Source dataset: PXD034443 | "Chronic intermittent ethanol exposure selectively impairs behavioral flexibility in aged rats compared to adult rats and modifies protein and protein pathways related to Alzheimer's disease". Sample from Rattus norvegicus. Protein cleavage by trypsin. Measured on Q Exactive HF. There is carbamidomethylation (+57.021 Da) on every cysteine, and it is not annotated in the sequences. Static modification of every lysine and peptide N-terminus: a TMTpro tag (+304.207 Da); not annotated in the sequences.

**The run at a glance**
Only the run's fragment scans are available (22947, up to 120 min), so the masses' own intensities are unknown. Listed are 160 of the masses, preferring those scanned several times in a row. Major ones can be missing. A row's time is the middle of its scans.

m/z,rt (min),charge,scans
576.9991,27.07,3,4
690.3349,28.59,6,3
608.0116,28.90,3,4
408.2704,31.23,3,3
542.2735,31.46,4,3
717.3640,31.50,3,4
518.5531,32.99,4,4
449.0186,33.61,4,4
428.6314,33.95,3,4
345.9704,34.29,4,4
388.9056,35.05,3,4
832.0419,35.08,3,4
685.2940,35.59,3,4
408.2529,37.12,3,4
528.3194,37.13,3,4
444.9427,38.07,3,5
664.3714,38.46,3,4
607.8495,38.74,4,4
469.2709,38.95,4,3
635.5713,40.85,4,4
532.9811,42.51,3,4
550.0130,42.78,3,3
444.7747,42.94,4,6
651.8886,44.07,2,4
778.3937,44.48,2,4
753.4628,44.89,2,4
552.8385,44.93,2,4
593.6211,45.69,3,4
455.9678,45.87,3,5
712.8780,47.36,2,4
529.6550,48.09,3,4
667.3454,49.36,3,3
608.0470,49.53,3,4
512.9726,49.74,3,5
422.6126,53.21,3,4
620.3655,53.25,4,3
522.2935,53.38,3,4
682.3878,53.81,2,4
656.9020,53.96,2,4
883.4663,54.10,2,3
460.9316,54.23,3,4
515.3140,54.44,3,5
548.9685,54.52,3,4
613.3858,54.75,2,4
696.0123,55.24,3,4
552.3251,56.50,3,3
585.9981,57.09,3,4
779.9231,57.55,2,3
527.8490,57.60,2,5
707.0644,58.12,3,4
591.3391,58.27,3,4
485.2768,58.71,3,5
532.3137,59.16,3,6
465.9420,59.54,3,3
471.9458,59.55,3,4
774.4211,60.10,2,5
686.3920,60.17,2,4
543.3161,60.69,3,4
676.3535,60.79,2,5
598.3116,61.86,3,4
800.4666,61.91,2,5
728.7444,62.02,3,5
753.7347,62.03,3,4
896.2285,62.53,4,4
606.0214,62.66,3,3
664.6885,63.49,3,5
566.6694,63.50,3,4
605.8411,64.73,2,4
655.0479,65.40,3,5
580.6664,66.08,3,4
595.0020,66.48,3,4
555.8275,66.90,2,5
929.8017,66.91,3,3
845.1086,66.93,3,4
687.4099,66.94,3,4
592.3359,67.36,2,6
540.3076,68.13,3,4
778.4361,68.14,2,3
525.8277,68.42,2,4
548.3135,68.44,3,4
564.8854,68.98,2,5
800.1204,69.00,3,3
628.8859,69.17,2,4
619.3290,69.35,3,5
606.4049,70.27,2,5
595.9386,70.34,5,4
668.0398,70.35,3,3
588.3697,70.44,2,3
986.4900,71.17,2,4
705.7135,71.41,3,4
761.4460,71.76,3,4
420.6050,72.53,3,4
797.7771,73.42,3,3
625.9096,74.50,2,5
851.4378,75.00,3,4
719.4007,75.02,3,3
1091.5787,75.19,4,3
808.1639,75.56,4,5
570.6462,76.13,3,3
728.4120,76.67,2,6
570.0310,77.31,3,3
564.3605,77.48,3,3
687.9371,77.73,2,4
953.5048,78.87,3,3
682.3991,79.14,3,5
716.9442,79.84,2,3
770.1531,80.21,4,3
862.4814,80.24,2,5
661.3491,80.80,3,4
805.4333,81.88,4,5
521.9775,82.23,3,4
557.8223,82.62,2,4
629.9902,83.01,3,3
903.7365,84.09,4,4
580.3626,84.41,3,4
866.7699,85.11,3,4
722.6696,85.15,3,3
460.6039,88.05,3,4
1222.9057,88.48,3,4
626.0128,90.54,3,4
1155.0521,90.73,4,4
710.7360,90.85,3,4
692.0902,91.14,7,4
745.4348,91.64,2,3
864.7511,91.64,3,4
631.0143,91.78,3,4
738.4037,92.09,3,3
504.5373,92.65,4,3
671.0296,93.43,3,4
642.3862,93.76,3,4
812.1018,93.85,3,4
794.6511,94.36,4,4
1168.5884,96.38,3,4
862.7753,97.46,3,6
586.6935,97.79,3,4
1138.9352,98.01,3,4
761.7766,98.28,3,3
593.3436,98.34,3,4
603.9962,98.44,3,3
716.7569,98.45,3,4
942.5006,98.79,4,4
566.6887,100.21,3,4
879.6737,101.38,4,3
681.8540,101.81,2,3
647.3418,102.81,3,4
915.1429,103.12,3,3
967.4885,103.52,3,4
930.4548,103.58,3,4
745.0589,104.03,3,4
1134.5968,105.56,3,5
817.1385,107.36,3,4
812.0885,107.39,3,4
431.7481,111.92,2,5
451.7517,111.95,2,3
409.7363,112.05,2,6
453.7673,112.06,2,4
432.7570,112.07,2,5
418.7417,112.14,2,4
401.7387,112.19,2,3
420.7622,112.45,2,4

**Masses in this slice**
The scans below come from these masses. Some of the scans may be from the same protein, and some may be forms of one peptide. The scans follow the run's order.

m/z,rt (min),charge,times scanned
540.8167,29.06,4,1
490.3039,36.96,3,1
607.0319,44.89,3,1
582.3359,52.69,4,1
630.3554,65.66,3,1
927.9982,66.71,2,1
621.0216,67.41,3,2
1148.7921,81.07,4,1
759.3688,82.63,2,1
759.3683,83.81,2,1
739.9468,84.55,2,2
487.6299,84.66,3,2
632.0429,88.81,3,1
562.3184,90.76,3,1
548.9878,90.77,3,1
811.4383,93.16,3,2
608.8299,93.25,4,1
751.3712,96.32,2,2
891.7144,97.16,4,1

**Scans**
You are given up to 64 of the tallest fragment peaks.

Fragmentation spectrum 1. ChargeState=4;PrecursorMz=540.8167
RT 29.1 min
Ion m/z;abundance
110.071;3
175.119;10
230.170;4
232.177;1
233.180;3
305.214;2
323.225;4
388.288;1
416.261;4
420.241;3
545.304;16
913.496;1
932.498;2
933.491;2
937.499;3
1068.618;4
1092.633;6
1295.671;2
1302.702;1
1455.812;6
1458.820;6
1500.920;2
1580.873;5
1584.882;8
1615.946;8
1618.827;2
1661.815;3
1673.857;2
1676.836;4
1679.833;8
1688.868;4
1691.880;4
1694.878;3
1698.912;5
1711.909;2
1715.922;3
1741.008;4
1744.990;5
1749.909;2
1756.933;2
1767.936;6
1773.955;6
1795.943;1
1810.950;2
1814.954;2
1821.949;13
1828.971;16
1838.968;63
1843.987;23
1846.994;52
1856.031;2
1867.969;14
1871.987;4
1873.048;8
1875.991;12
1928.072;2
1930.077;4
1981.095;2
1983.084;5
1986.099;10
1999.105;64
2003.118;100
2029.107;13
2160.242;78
Putative IDs: {"DKTDKDEQIR": "fairly high"}
Source protein: DNA repair protein RAD50 (Rad50, Q9JIL8)
What each peak is: 175.119 y(1), 416.261 y(3), 545.304 y(4), 1092.633 y(6), 1741.008 y(9), 420.241 b(1), 1068.618 b(4), 1500.920 b(5), 1615.946 b(6), 1744.990 b(7), 1873.048 b(8), 1856.031 b(8)-NH3, 2160.242 precursor, 305.214 cleaved tag

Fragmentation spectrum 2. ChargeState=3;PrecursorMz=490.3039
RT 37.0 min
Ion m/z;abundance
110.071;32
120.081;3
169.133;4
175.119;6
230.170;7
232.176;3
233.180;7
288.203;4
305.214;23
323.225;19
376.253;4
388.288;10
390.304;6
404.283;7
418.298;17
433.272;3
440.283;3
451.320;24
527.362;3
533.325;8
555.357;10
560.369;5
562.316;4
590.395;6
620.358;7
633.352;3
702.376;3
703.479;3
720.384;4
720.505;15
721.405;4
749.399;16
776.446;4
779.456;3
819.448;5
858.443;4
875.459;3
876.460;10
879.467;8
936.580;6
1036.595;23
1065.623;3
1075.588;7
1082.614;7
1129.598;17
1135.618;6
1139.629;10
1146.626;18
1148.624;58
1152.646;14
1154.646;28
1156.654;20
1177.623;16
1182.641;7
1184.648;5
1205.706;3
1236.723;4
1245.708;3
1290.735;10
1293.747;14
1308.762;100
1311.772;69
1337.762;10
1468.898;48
Putative IDs: {"VESEIRK": "fairly high"}
Source protein: Golgin B1 (Golgb1, G3V6A8)
What each peak is: 451.320 y(1), 720.505 y(3), 936.580 y(5), 1065.623 y(6), 404.283 b(1), 533.325 b(2), 620.358 b(3), 749.399 b(4), 590.395 y(2)-NH3, 703.479 y(3)-NH3, 721.405 a(4), 1468.898 precursor, 305.214 cleaved tag

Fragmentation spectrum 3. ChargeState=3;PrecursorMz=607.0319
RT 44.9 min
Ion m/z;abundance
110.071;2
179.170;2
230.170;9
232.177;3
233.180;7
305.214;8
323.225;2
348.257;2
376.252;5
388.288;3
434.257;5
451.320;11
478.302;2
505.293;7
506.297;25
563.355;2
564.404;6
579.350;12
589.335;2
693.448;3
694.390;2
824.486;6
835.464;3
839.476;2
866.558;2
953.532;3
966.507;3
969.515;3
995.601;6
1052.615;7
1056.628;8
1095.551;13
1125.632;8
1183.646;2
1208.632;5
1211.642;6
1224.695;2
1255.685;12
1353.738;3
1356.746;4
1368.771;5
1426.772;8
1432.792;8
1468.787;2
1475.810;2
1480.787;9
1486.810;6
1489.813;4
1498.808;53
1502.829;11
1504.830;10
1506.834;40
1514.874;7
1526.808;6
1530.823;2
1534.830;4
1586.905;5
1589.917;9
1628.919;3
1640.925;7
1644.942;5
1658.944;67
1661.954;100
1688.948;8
Putative IDs: {"EKEMELK": "fairly high"}
Source protein: Homer protein homolog 2 (Homer2, O88801)
What each peak is: 451.320 y(1), 564.404 y(2), 693.448 y(3), 824.486 y(4), 953.532 y(5), 434.257 b(1), 866.558 b(2), 995.601 b(3), 1255.685 b(5), 1368.771 b(6), 305.214 cleaved tag

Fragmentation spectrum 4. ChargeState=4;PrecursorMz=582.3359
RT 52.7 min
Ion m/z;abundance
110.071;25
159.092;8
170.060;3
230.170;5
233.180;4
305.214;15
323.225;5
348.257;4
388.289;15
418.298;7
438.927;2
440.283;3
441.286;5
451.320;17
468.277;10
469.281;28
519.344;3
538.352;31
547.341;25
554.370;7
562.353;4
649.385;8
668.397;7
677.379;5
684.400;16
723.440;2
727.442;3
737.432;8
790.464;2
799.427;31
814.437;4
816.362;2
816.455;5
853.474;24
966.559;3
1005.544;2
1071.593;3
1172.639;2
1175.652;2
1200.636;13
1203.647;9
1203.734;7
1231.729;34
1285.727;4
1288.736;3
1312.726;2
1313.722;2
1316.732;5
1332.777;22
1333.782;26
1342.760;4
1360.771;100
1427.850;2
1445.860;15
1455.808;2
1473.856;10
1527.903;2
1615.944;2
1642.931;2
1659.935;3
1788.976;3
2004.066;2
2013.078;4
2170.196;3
Putative IDs: {"LEHDKEIWESK": "high"}
Source protein: Golgin B1 (Golgb1, G3V6A8)
What each peak is: 451.320 y(1), 538.352 y(2), 853.474 y(4), 966.559 y(5), 1527.903 y(7), 1642.931 y(8), 418.298 b(1), 547.341 b(2), 684.400 b(3), 799.427 b(4), 1231.729 b(5), 1360.771 b(6), 1473.856 b(7), 737.432 b(7)++, 1659.935 b(8), 1788.976 b(9), 649.385 y(3)-H2O, 1342.760 b(6)-H2O, 519.344 a(2), 1203.734 a(5), 1332.777 a(6), 1445.860 a(7), 562.353 KE internal, 677.379 DKE internal, 790.464 DKEI internal, 814.437 EHDK internal, 110.071 imm H, 159.092 imm W, 305.214 cleaved tag, 1333.782 a(6) M+1

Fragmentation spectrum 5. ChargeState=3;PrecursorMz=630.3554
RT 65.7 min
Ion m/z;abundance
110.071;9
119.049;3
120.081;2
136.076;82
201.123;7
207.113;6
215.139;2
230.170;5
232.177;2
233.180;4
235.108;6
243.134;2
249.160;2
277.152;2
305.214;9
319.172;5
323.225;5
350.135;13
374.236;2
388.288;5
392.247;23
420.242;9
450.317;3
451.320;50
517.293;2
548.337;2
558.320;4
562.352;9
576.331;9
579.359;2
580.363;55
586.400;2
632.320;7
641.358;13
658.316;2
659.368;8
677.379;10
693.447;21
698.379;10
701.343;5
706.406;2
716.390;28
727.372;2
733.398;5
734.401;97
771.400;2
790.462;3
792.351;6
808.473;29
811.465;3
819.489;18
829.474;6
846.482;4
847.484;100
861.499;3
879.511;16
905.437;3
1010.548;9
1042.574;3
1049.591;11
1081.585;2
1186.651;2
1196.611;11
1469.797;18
Putative IDs: {"SPSTGLYAN[+0.9840]LEK": "high"}
Source protein: NAD-dependent protein deacetylase sirtuin-2 (Sirt2, Q5RJQ4)
What each peak is: 451.320 y(1), 580.363 y(2), 693.447 y(3), 808.473 y(4), 879.511 y(5), 1042.574 y(6), 392.247 b(1), 576.331 b(3), 677.379 b(4), 734.401 b(5), 847.484 b(6), 1010.548 b(7), 1081.585 b(8), 1196.611 b(9), 562.352 y(2)-H2O, 790.462 y(4)-H2O, 861.499 y(5)-H2O, 558.320 b(3)-H2O, 659.368 b(4)-H2O, 716.390 b(5)-H2O, 829.474 b(6)-H2O, 548.337 a(3), 706.406 a(5), 819.489 a(6), 207.113 YA-CO internal, 215.139 LE-CO internal, 235.108 YA internal, 243.134 LE internal, 249.160 LY-CO internal, 277.152 LY internal, 350.135 YAN[+0.9840] internal, 136.076 imm Y, 305.214 cleaved tag

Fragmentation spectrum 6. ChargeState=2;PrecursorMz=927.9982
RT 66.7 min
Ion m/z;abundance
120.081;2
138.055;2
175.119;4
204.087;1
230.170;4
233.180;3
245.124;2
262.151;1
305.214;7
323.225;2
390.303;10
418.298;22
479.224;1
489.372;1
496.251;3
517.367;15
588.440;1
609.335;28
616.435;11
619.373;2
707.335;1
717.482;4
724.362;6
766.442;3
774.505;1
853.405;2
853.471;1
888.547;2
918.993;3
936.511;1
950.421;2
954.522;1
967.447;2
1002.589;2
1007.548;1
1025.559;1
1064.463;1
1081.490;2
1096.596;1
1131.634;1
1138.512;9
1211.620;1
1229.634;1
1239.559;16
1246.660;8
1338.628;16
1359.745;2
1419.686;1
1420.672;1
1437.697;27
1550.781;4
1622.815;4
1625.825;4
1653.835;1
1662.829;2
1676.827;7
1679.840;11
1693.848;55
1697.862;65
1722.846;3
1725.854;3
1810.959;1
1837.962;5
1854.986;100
Putative IDs: {"IVVTGNNEDISFSR": "high"}
Source protein: Mitochondrial fission factor (Mff, A0A0G2K2M2)
What each peak is: 175.119 y(1), 262.151 y(2), 496.251 y(4), 609.335 y(5), 724.362 y(6), 853.405 y(7), 967.447 y(8), 1081.490 y(9), 1138.512 y(10), 1239.559 y(11), 1338.628 y(12), 1437.697 y(13), 418.298 b(1), 517.367 b(2), 616.435 b(3), 717.482 b(4), 774.505 b(5), 888.547 b(6), 1002.589 b(7), 1131.634 b(8), 1246.660 b(9), 1359.745 b(10), 245.124 y(2)-NH3, 479.224 y(4)-NH3, 707.335 y(6)-NH3, 950.421 y(8)-NH3, 1064.463 y(9)-NH3, 1419.686 y(13)-H2O, 1420.672 y(13)-NH3, 1229.634 b(9)-NH3, 390.303 a(1), 489.372 a(2), 588.440 a(3), 918.993 precursor-H2O++, 1854.986 precursor, 120.081 imm F, 305.214 cleaved tag

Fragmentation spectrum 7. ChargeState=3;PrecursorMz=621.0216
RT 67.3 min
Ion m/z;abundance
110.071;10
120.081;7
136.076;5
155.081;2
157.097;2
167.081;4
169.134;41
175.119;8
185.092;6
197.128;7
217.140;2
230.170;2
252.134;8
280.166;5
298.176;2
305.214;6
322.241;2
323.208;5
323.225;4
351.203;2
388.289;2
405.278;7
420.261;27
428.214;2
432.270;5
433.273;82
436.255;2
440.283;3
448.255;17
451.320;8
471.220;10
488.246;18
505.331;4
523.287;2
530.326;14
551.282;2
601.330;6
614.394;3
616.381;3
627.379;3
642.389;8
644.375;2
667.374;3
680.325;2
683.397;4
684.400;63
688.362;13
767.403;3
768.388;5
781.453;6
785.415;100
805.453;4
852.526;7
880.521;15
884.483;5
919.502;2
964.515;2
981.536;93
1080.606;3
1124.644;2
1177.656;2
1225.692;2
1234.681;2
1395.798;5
Putative IDs: {"QPPGPVPVPSLPSER": "high"}
Source protein: ARF GTPase-activating protein GIT1 (Git1, Q9Z272)
What each peak is: 175.119 y(1), 488.246 y(4), 601.330 y(5), 688.362 y(6), 785.415 y(7), 884.483 y(8), 981.536 y(9), 1080.606 y(10), 1177.656 y(11), 1234.681 y(12), 433.273 b(1), 530.326 b(2), 627.379 b(3), 684.400 b(4), 781.453 b(5), 880.521 b(6), 471.220 y(4)-NH3, 767.403 y(7)-H2O, 768.388 y(7)-NH3, 964.515 y(9)-NH3, 667.374 b(4)-NH3, 405.278 a(1), 852.526 a(6), 155.081 PG internal, 157.097 PS-CO internal, 167.081 PS-H2O internal, 169.134 PV-CO internal, 185.092 PS internal, 197.128 PV internal, 252.134 PPG internal, 280.166 PSL-H2O internal, 298.176 PSL internal, 351.203 PGPV internal, 448.255 PPGPV internal, 305.214 cleaved tag

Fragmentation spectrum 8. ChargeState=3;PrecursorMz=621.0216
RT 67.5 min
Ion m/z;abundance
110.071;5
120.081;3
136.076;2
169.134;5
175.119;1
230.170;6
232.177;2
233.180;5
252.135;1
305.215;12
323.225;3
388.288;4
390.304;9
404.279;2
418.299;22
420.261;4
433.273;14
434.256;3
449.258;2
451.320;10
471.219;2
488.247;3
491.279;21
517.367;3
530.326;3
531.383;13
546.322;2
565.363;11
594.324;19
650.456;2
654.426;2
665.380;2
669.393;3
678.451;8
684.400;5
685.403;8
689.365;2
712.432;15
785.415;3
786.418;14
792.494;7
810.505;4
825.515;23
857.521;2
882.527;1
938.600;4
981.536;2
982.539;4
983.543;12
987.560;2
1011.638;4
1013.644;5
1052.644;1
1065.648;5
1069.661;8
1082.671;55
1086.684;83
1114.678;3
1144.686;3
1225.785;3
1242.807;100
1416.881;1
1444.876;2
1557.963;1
The same precursor as scan 7 and at about the same time. The peaks in common include that scan's b(1), b(2), b(4), y(1), y(4), y(7) and y(9).
Putative IDs: {"QPPGPVPVPSLPSER": "fairly high"}
Source protein: ARF GTPase-activating protein GIT1 (Git1, Q9Z272)
What each peak is: 175.119 y(1), 488.247 y(4), 785.415 y(7), 981.536 y(9), 433.273 b(1), 530.326 b(2), 684.400 b(4), 471.219 y(4)-NH3, 305.215 cleaved tag

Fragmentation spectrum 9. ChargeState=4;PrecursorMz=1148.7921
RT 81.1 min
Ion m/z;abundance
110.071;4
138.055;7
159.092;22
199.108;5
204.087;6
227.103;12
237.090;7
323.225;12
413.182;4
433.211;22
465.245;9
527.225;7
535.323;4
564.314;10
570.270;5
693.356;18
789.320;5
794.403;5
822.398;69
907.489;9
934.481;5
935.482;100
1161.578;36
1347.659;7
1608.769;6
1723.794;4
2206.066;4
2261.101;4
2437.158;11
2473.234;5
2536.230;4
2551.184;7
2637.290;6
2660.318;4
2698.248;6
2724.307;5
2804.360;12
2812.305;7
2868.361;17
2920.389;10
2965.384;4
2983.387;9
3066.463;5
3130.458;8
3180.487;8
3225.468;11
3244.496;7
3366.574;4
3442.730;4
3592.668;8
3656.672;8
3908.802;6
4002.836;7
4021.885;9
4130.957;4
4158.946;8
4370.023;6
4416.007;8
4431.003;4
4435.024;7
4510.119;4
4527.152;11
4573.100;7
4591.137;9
Putative IDs: unassigned

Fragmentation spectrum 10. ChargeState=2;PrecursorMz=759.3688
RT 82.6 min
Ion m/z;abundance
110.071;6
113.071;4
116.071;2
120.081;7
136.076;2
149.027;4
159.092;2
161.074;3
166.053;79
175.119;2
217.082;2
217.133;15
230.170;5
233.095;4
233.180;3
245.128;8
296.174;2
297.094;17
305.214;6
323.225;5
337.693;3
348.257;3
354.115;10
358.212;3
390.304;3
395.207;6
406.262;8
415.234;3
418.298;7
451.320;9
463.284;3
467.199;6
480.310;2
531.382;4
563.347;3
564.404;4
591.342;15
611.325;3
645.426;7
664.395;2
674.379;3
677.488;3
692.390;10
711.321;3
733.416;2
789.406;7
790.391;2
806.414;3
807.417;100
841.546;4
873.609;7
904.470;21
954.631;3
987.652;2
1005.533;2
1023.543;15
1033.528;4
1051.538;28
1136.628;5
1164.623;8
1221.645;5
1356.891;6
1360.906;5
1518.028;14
Putative IDs: {"TGQTDPFLGMM[+15.9949]": "high"}
Source protein: NAD-dependent protein deacetylase sirtuin-2 (Sirt2, Q5RJQ4)
What each peak is: 166.053 y(1), 297.094 y(2), 354.115 y(3), 467.199 y(4), 711.321 y(6), 406.262 b(1), 463.284 b(2), 591.342 b(3), 692.390 b(4), 807.417 b(5), 904.470 b(6), 1051.538 b(7), 1164.623 b(8), 1221.645 b(9), 233.095 y(2)-CH4SO, 674.379 b(4)-H2O, 789.406 b(5)-H2O, 790.391 b(5)-NH3, 1033.528 b(7)-H2O, 563.347 a(3), 664.395 a(4), 1023.543 a(7), 1136.628 a(8), 217.082 TD internal, 217.133 PF-CO internal, 245.128 PF internal, 358.212 PFL internal, 415.234 PFLG internal, 120.081 imm F, 305.214 cleaved tag

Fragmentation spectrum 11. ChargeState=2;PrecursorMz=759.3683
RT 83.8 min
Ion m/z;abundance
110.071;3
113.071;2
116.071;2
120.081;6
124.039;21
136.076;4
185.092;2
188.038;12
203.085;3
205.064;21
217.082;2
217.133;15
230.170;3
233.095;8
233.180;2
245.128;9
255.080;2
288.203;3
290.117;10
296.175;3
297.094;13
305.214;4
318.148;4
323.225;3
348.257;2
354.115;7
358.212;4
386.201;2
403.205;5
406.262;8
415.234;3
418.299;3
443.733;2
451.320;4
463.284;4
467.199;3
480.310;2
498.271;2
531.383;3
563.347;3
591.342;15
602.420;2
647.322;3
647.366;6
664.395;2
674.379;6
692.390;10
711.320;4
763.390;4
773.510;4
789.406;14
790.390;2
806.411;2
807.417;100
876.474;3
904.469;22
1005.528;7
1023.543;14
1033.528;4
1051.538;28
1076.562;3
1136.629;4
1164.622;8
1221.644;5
Same precursor as scan 10. A modification may sit on another residue here, which would move the fragments between the two sites. The peaks in common include scan 10's b(6), b(7), b(8), b(9), y(2), y(3), y(4) and y(6).
Putative IDs: {"TGQTDPFLGM[+15.9949]M": "low", "TGQTDPFLGMM[+15.9949]": "very low"}
These differ only in where the modification sits.
Source protein: NAD-dependent protein deacetylase sirtuin-2 (Sirt2, Q5RJQ4)
What each peak is for the leading candidate: 297.094 y(2), 354.115 y(3), 467.199 y(4), 711.320 y(6), 406.262 b(1), 463.284 b(2), 591.342 b(3), 692.390 b(4), 807.417 b(5), 904.469 b(6), 1051.538 b(7), 1164.622 b(8), 1221.644 b(9), 233.095 y(2)-CH4SO, 290.117 y(3)-CH4SO, 647.322 y(6)-CH4SO, 674.379 b(4)-H2O, 789.406 b(5)-H2O, 790.390 b(5)-NH3, 1033.528 b(7)-H2O, 563.347 a(3), 664.395 a(4), 876.474 a(6), 1023.543 a(7), 1136.629 a(8), 205.064 GM[+15.9949] internal, 217.082 TD internal, 217.133 PF-CO internal, 245.128 PF internal, 318.148 LGM[+15.9949] internal, 358.212 PFL internal, 415.234 PFLG internal, 120.081 imm F, 305.214 cleaved tag

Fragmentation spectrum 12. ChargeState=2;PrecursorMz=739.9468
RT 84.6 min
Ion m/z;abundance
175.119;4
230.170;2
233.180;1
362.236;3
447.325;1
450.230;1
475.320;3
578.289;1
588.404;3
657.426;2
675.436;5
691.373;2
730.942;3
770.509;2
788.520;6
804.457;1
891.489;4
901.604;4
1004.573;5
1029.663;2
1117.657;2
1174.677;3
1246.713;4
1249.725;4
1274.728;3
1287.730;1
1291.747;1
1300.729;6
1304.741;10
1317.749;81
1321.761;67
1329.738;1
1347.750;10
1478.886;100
Putative IDs: {"GILSLIQSSTR": "high"}
Source protein: Mitochondrial fission factor (Mff, A0A0G2K2M2)
What each peak is: 175.119 y(1), 450.230 y(4), 578.289 y(5), 691.373 y(6), 804.457 y(7), 891.489 y(8), 1004.573 y(9), 1117.657 y(10), 362.236 b(1), 475.320 b(2), 588.404 b(3), 675.436 b(4), 788.520 b(5), 901.604 b(6), 1029.663 b(7), 657.426 b(4)-H2O, 770.509 b(5)-H2O, 447.325 a(2), 730.942 precursor-H2O++, 1478.886 precursor

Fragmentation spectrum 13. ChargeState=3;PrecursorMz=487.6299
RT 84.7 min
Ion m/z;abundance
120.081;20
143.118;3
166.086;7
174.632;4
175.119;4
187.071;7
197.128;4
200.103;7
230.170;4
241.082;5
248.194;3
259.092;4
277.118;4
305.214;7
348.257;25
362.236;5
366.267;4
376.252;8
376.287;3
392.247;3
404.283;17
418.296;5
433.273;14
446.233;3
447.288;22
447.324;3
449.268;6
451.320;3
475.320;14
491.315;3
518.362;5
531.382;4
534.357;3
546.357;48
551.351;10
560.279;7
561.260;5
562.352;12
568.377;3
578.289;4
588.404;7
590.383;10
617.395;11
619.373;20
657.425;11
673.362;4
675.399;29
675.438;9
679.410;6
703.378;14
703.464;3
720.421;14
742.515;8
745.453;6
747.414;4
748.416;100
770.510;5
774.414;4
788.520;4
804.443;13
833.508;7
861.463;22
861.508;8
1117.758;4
Putative IDs: no confident match

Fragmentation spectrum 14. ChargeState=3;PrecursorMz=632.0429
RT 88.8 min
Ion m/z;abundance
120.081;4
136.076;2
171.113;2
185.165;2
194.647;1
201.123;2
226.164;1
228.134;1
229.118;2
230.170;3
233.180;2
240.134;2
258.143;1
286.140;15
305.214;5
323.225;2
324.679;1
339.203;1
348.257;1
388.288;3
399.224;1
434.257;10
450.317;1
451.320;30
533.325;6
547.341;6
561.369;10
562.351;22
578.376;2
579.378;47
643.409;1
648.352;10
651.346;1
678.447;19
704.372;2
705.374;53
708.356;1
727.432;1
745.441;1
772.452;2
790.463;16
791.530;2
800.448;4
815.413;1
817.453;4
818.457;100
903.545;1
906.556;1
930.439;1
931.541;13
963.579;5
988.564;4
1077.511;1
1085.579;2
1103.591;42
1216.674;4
Putative IDs: {"EVDGLIGDLVQK": "high"}
Source protein: bis(5'-adenosyl)-triphosphatase (Enpp4, A0ABK0LW61)
What each peak is: 451.320 y(1), 226.164 y(1)++, 579.378 y(2), 678.447 y(3), 791.530 y(4), 906.556 y(5), 963.579 y(6), 434.257 b(1), 533.325 b(2), 648.352 b(3), 705.374 b(4), 818.457 b(5), 931.541 b(6), 988.564 b(7), 1103.591 b(8), 1216.674 b(9), 561.369 y(2)-H2O, 562.351 y(2)-NH3, 800.448 b(5)-H2O, 1085.579 b(8)-H2O, 790.463 a(5), 903.545 a(6), 171.113 GL internal, 201.123 DL-CO internal, 228.134 VQ internal, 229.118 DL internal, 286.140 DGL internal, 399.224 DGLI internal, 305.214 cleaved tag

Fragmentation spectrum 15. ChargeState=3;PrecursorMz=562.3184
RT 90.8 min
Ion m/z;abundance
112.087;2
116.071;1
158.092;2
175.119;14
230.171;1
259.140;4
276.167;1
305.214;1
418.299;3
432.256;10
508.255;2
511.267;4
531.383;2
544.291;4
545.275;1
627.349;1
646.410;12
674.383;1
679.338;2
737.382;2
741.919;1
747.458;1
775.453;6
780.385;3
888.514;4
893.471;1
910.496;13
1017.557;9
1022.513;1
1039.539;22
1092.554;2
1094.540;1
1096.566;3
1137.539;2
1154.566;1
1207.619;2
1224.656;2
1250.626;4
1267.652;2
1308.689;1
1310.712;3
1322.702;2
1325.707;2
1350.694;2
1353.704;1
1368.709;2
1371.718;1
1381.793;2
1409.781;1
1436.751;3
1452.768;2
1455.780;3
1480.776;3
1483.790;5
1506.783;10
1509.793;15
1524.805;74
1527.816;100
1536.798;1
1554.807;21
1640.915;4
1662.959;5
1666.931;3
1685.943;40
Putative IDs: {"LLDELTLEGVTR, carrying a sodium ion in place of a proton (+21.982 Da) at an undetermined site": "fairly high"}
Source protein: NAD-dependent protein deacetylase sirtuin-2 (Sirt2, Q5RJQ4)
What each peak is: 175.119 y(1), 276.167 y(2), 432.256 y(4), 674.383 y(6), 888.514 y(8), 1039.539 y(9), 1154.566 y(10), 1267.652 y(11), 418.299 b(1), 531.383 b(2), 646.410 b(3), 1310.712 b(9), 1409.781 b(10), 158.092 y(1)-NH3, 259.140 y(2)-NH3, 1022.513 y(9)-NH3, 511.267 y(9)-H2O++, 1137.539 y(10)-NH3, 1250.626 y(11)-NH3, 1381.793 a(10), 112.087 imm R-NH3, 305.214 cleaved tag

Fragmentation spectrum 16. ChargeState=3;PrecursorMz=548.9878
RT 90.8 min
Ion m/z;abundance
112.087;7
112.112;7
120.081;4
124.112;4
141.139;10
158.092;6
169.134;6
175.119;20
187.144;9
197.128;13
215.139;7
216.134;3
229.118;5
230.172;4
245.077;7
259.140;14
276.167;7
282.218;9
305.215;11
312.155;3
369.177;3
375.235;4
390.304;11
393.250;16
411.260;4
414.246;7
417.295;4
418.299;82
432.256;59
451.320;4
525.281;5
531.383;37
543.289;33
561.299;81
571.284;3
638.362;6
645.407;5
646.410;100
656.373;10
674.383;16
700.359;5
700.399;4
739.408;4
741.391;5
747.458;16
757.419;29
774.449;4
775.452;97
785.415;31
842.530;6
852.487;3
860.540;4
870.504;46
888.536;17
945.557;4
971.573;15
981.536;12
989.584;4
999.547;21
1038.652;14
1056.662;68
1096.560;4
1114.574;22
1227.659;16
Putative IDs: {"LLDELT[-18.0106]LEGVTR": "low", "LLDELTLE[-18.0106]GVTR": "very low"}
These differ only in where the modification sits.
Source protein: NAD-dependent protein deacetylase sirtuin-2 (Sirt2, Q5RJQ4)
What each peak is for the leading candidate: 175.119 y(1), 276.167 y(2), 375.235 y(3), 432.256 y(4), 561.299 y(5), 674.383 y(6), 757.419 y(7), 870.504 y(8), 999.547 y(9), 1114.574 y(10), 1227.659 y(11), 418.299 b(1), 531.383 b(2), 646.410 b(3), 775.452 b(4), 888.536 b(5), 971.573 b(6), 158.092 y(1)-NH3, 259.140 y(2)-NH3, 414.246 y(4)-H2O, 543.289 y(5)-H2O, 656.373 y(6)-H2O, 739.408 y(7)-H2O, 852.487 y(8)-H2O, 981.536 y(9)-H2O, 1096.560 y(10)-H2O, 390.304 a(1), 747.458 a(4), 860.540 a(5), 169.134 LT[-18.0106]-CO internal, 197.128 LT[-18.0106] internal, 229.118 LD internal, 245.077 DE internal, 112.087 imm R-NH3, 305.215 cleaved tag

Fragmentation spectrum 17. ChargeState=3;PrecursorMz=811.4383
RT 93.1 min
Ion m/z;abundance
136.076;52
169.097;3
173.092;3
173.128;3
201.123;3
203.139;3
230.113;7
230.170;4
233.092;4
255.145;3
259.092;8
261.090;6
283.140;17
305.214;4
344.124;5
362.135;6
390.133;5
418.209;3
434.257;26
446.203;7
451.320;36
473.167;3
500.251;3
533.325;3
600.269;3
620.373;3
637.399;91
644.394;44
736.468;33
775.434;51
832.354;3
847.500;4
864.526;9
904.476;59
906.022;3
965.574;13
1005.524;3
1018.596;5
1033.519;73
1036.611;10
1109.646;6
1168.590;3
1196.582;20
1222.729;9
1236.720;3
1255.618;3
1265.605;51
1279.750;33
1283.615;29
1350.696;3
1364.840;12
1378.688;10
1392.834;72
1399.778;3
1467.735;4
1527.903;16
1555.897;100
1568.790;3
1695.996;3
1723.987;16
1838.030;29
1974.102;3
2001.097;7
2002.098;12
Putative IDs: {"EPLMEEYSIATQVWK": "high"}
Source protein: AMP deaminase 2 (Ampd2, Q02356)
What each peak is: 451.320 y(1), 637.399 y(2), 736.468 y(3), 864.526 y(4), 965.574 y(5), 1036.611 y(6), 1236.720 y(8), 1399.778 y(9), 434.257 b(1), 644.394 b(3), 775.434 b(4), 904.476 b(5), 1033.519 b(6), 1196.582 b(7), 1283.615 b(8), 1467.735 b(10), 1568.790 b(11), 620.373 y(2)-NH3, 847.500 y(4)-NH3, 1018.596 y(6)-H2O, 1265.605 b(8)-H2O, 1378.688 b(9)-H2O, 1005.524 a(6), 1168.590 a(7), 1255.618 a(8), 173.092 AT internal, 173.128 SI-CO internal, 201.123 SI internal, 230.113 TQ internal, 259.092 EE internal, 261.090 ME internal, 390.133 MEE internal, 600.269 PLMEE internal, 136.076 imm Y, 305.214 cleaved tag

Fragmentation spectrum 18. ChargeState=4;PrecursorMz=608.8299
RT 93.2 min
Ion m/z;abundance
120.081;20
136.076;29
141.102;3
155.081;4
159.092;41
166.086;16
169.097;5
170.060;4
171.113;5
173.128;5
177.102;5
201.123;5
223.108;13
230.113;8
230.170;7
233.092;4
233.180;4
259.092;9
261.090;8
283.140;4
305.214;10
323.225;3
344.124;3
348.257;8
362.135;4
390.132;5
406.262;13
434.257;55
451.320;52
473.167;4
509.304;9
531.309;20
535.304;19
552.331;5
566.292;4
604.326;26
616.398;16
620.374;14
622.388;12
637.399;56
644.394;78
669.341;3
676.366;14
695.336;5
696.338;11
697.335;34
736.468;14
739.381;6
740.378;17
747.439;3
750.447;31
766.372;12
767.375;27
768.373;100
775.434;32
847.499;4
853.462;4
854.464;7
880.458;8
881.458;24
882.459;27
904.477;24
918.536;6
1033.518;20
The same neutral mass as scan 17, at another charge and at about the same time. Recurring here: scan 17's b(1), b(3), b(4), b(5), b(6), y(1), y(2) and y(3).
Putative IDs: {"EPLMEEYSIATQVWK": "high"}
Source protein: AMP deaminase 2 (Ampd2, Q02356)
What each peak is: 451.320 y(1), 637.399 y(2), 736.468 y(3), 434.257 b(1), 531.309 b(2), 644.394 b(3), 775.434 b(4), 904.477 b(5), 1033.518 b(6), 620.374 y(2)-NH3, 847.499 y(4)-NH3, 406.262 a(1), 616.398 a(3), 747.439 a(4), 604.326 precursor-H2O++++, 173.128 SI-CO internal, 201.123 SI internal, 230.113 TQ internal, 259.092 EE internal, 261.090 ME internal, 390.132 MEE internal, 136.076 imm Y, 159.092 imm W, 305.214 cleaved tag

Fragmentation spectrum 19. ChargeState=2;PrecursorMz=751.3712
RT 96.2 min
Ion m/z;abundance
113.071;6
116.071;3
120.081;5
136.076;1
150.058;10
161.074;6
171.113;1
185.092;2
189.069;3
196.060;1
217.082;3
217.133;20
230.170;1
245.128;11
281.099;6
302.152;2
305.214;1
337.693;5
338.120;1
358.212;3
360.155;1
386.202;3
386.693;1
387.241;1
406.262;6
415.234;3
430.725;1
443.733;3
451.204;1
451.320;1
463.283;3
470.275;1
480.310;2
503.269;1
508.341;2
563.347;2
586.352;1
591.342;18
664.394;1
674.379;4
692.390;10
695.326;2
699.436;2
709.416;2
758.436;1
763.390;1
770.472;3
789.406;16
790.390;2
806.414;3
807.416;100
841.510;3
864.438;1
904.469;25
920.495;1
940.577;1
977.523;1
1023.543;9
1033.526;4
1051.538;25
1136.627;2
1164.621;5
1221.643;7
Relative to scan 10, the neutral mass is about 16.00 Da lighter. Recurring here: scan 10's b(2), b(3), b(4), b(5), b(6), b(7), b(8) and b(9). Shifted by that mass: that scan's y(1) to 150.058, y(2) to 281.099, y(3) to 338.120, y(4) to 451.204, y(6) to 695.326.
Putative IDs: {"TGQTDPFLGMM": "high"}
Source protein: NAD-dependent protein deacetylase sirtuin-2 (Sirt2, Q5RJQ4)
What each peak is: 150.058 y(1), 281.099 y(2), 338.120 y(3), 451.204 y(4), 695.326 y(6), 406.262 b(1), 463.283 b(2), 591.342 b(3), 692.390 b(4), 807.416 b(5), 904.469 b(6), 1051.538 b(7), 1164.621 b(8), 1221.643 b(9), 674.379 b(4)-H2O, 789.406 b(5)-H2O, 790.390 b(5)-NH3, 1033.526 b(7)-H2O, 563.347 a(3), 664.394 a(4), 1023.543 a(7), 1136.627 a(8), 161.074 GM-CO internal, 171.113 LG internal, 189.069 GM internal, 217.082 TD internal, 217.133 PF-CO internal, 245.128 PF internal, 302.152 LGM internal, 358.212 PFL internal, 360.155 DPF internal, 415.234 PFLG internal, 120.081 imm F, 305.214 cleaved tag

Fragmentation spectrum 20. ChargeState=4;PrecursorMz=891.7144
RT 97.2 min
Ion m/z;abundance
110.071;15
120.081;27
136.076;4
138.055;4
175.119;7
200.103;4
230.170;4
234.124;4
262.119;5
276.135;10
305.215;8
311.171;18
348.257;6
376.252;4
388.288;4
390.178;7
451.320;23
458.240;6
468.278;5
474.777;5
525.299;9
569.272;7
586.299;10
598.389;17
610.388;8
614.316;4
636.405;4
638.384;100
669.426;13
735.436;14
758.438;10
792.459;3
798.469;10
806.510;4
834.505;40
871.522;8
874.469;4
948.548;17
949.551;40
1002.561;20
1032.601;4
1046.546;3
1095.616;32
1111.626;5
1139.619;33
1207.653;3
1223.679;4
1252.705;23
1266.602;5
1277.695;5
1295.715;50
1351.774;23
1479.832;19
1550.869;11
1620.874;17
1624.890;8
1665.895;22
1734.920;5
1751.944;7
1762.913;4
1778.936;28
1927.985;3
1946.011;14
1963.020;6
Putative IDs: {"GPALDLMHIVQADNPSISAEECLEAFK": "high"}
Source protein: PNMA family member 2 (Pnma2, D4A068)
What each peak is: 451.320 y(1), 598.389 y(2), 669.426 y(3), 798.469 y(4), 758.438 b(5), 871.522 b(6), 1002.561 b(7), 1139.619 b(8), 1252.705 b(9), 1351.774 b(10), 1479.832 b(11), 1550.869 b(12), 1665.895 b(13), 1762.913 b(14)-NH3, 1946.011 b(16)-H2O, 1111.626 a(8), 110.071 imm H, 120.081 imm F, 305.215 cleaved tag

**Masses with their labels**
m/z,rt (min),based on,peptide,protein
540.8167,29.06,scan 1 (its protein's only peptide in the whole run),DKTDKDEQIR,Rad50 (rests on one peptide)
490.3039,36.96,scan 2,VESEIRK,Golgb1
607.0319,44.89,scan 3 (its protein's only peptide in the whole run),EKEMELK,Homer2 (rests on one peptide)
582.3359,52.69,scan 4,LEHDKEIWESK,Golgb1
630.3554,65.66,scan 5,SPSTGLYAN[+0.9840]LEK,Sirt2
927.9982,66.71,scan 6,IVVTGNNEDISFSR,Mff
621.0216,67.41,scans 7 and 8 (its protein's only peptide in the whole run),QPPGPVPVPSLPSER,Git1 (rests on one peptide)
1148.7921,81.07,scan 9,unknown,-
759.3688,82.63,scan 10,TGQTDPFLGMM[+15.9949],Sirt2
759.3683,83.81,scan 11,TGQTDPFLGM[+15.9949]M (site uncertain),Sirt2
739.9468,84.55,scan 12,GILSLIQSSTR,Mff
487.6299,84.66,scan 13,unknown,-
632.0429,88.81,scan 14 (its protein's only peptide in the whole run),EVDGLIGDLVQK,Enpp4 (rests on one peptide)
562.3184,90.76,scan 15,LLDELTLEGVTR + a sodium ion in place of a proton (+21.982 Da) (site open),Sirt2
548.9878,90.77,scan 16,LLDELT[-18.0106]LEGVTR (site uncertain),Sirt2
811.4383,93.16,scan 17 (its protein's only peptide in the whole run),EPLMEEYSIATQVWK,Ampd2 (rests on one peptide)
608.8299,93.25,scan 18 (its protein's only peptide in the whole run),EPLMEEYSIATQVWK,Ampd2 (rests on one peptide)
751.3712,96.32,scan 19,TGQTDPFLGMM,Sirt2
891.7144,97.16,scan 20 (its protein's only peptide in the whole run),GPALDLMHIVQADNPSISAEECLEAFK,Pnma2 (rests on one peptide)

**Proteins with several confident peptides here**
- Scans 2 and 4: 2 peptides of Golgin B1 (Golgb1, G3V6A8). These scans cover residues 1959-1965 and 2234-2244 of its 3228 residues.
- Scans 5, 10, 11, 15, 16 and 19: 3 peptides of NAD-dependent protein deacetylase sirtuin-2 (Sirt2, Q5RJQ4). These scans cover residues 21-32, 61-72 and 253-263 of its 350 residues.
- Scans 6 and 12: 2 peptides of Mitochondrial fission factor (Mff, A0A0G2K2M2). These scans cover residues 83-96 and 226-236 of its 353 residues.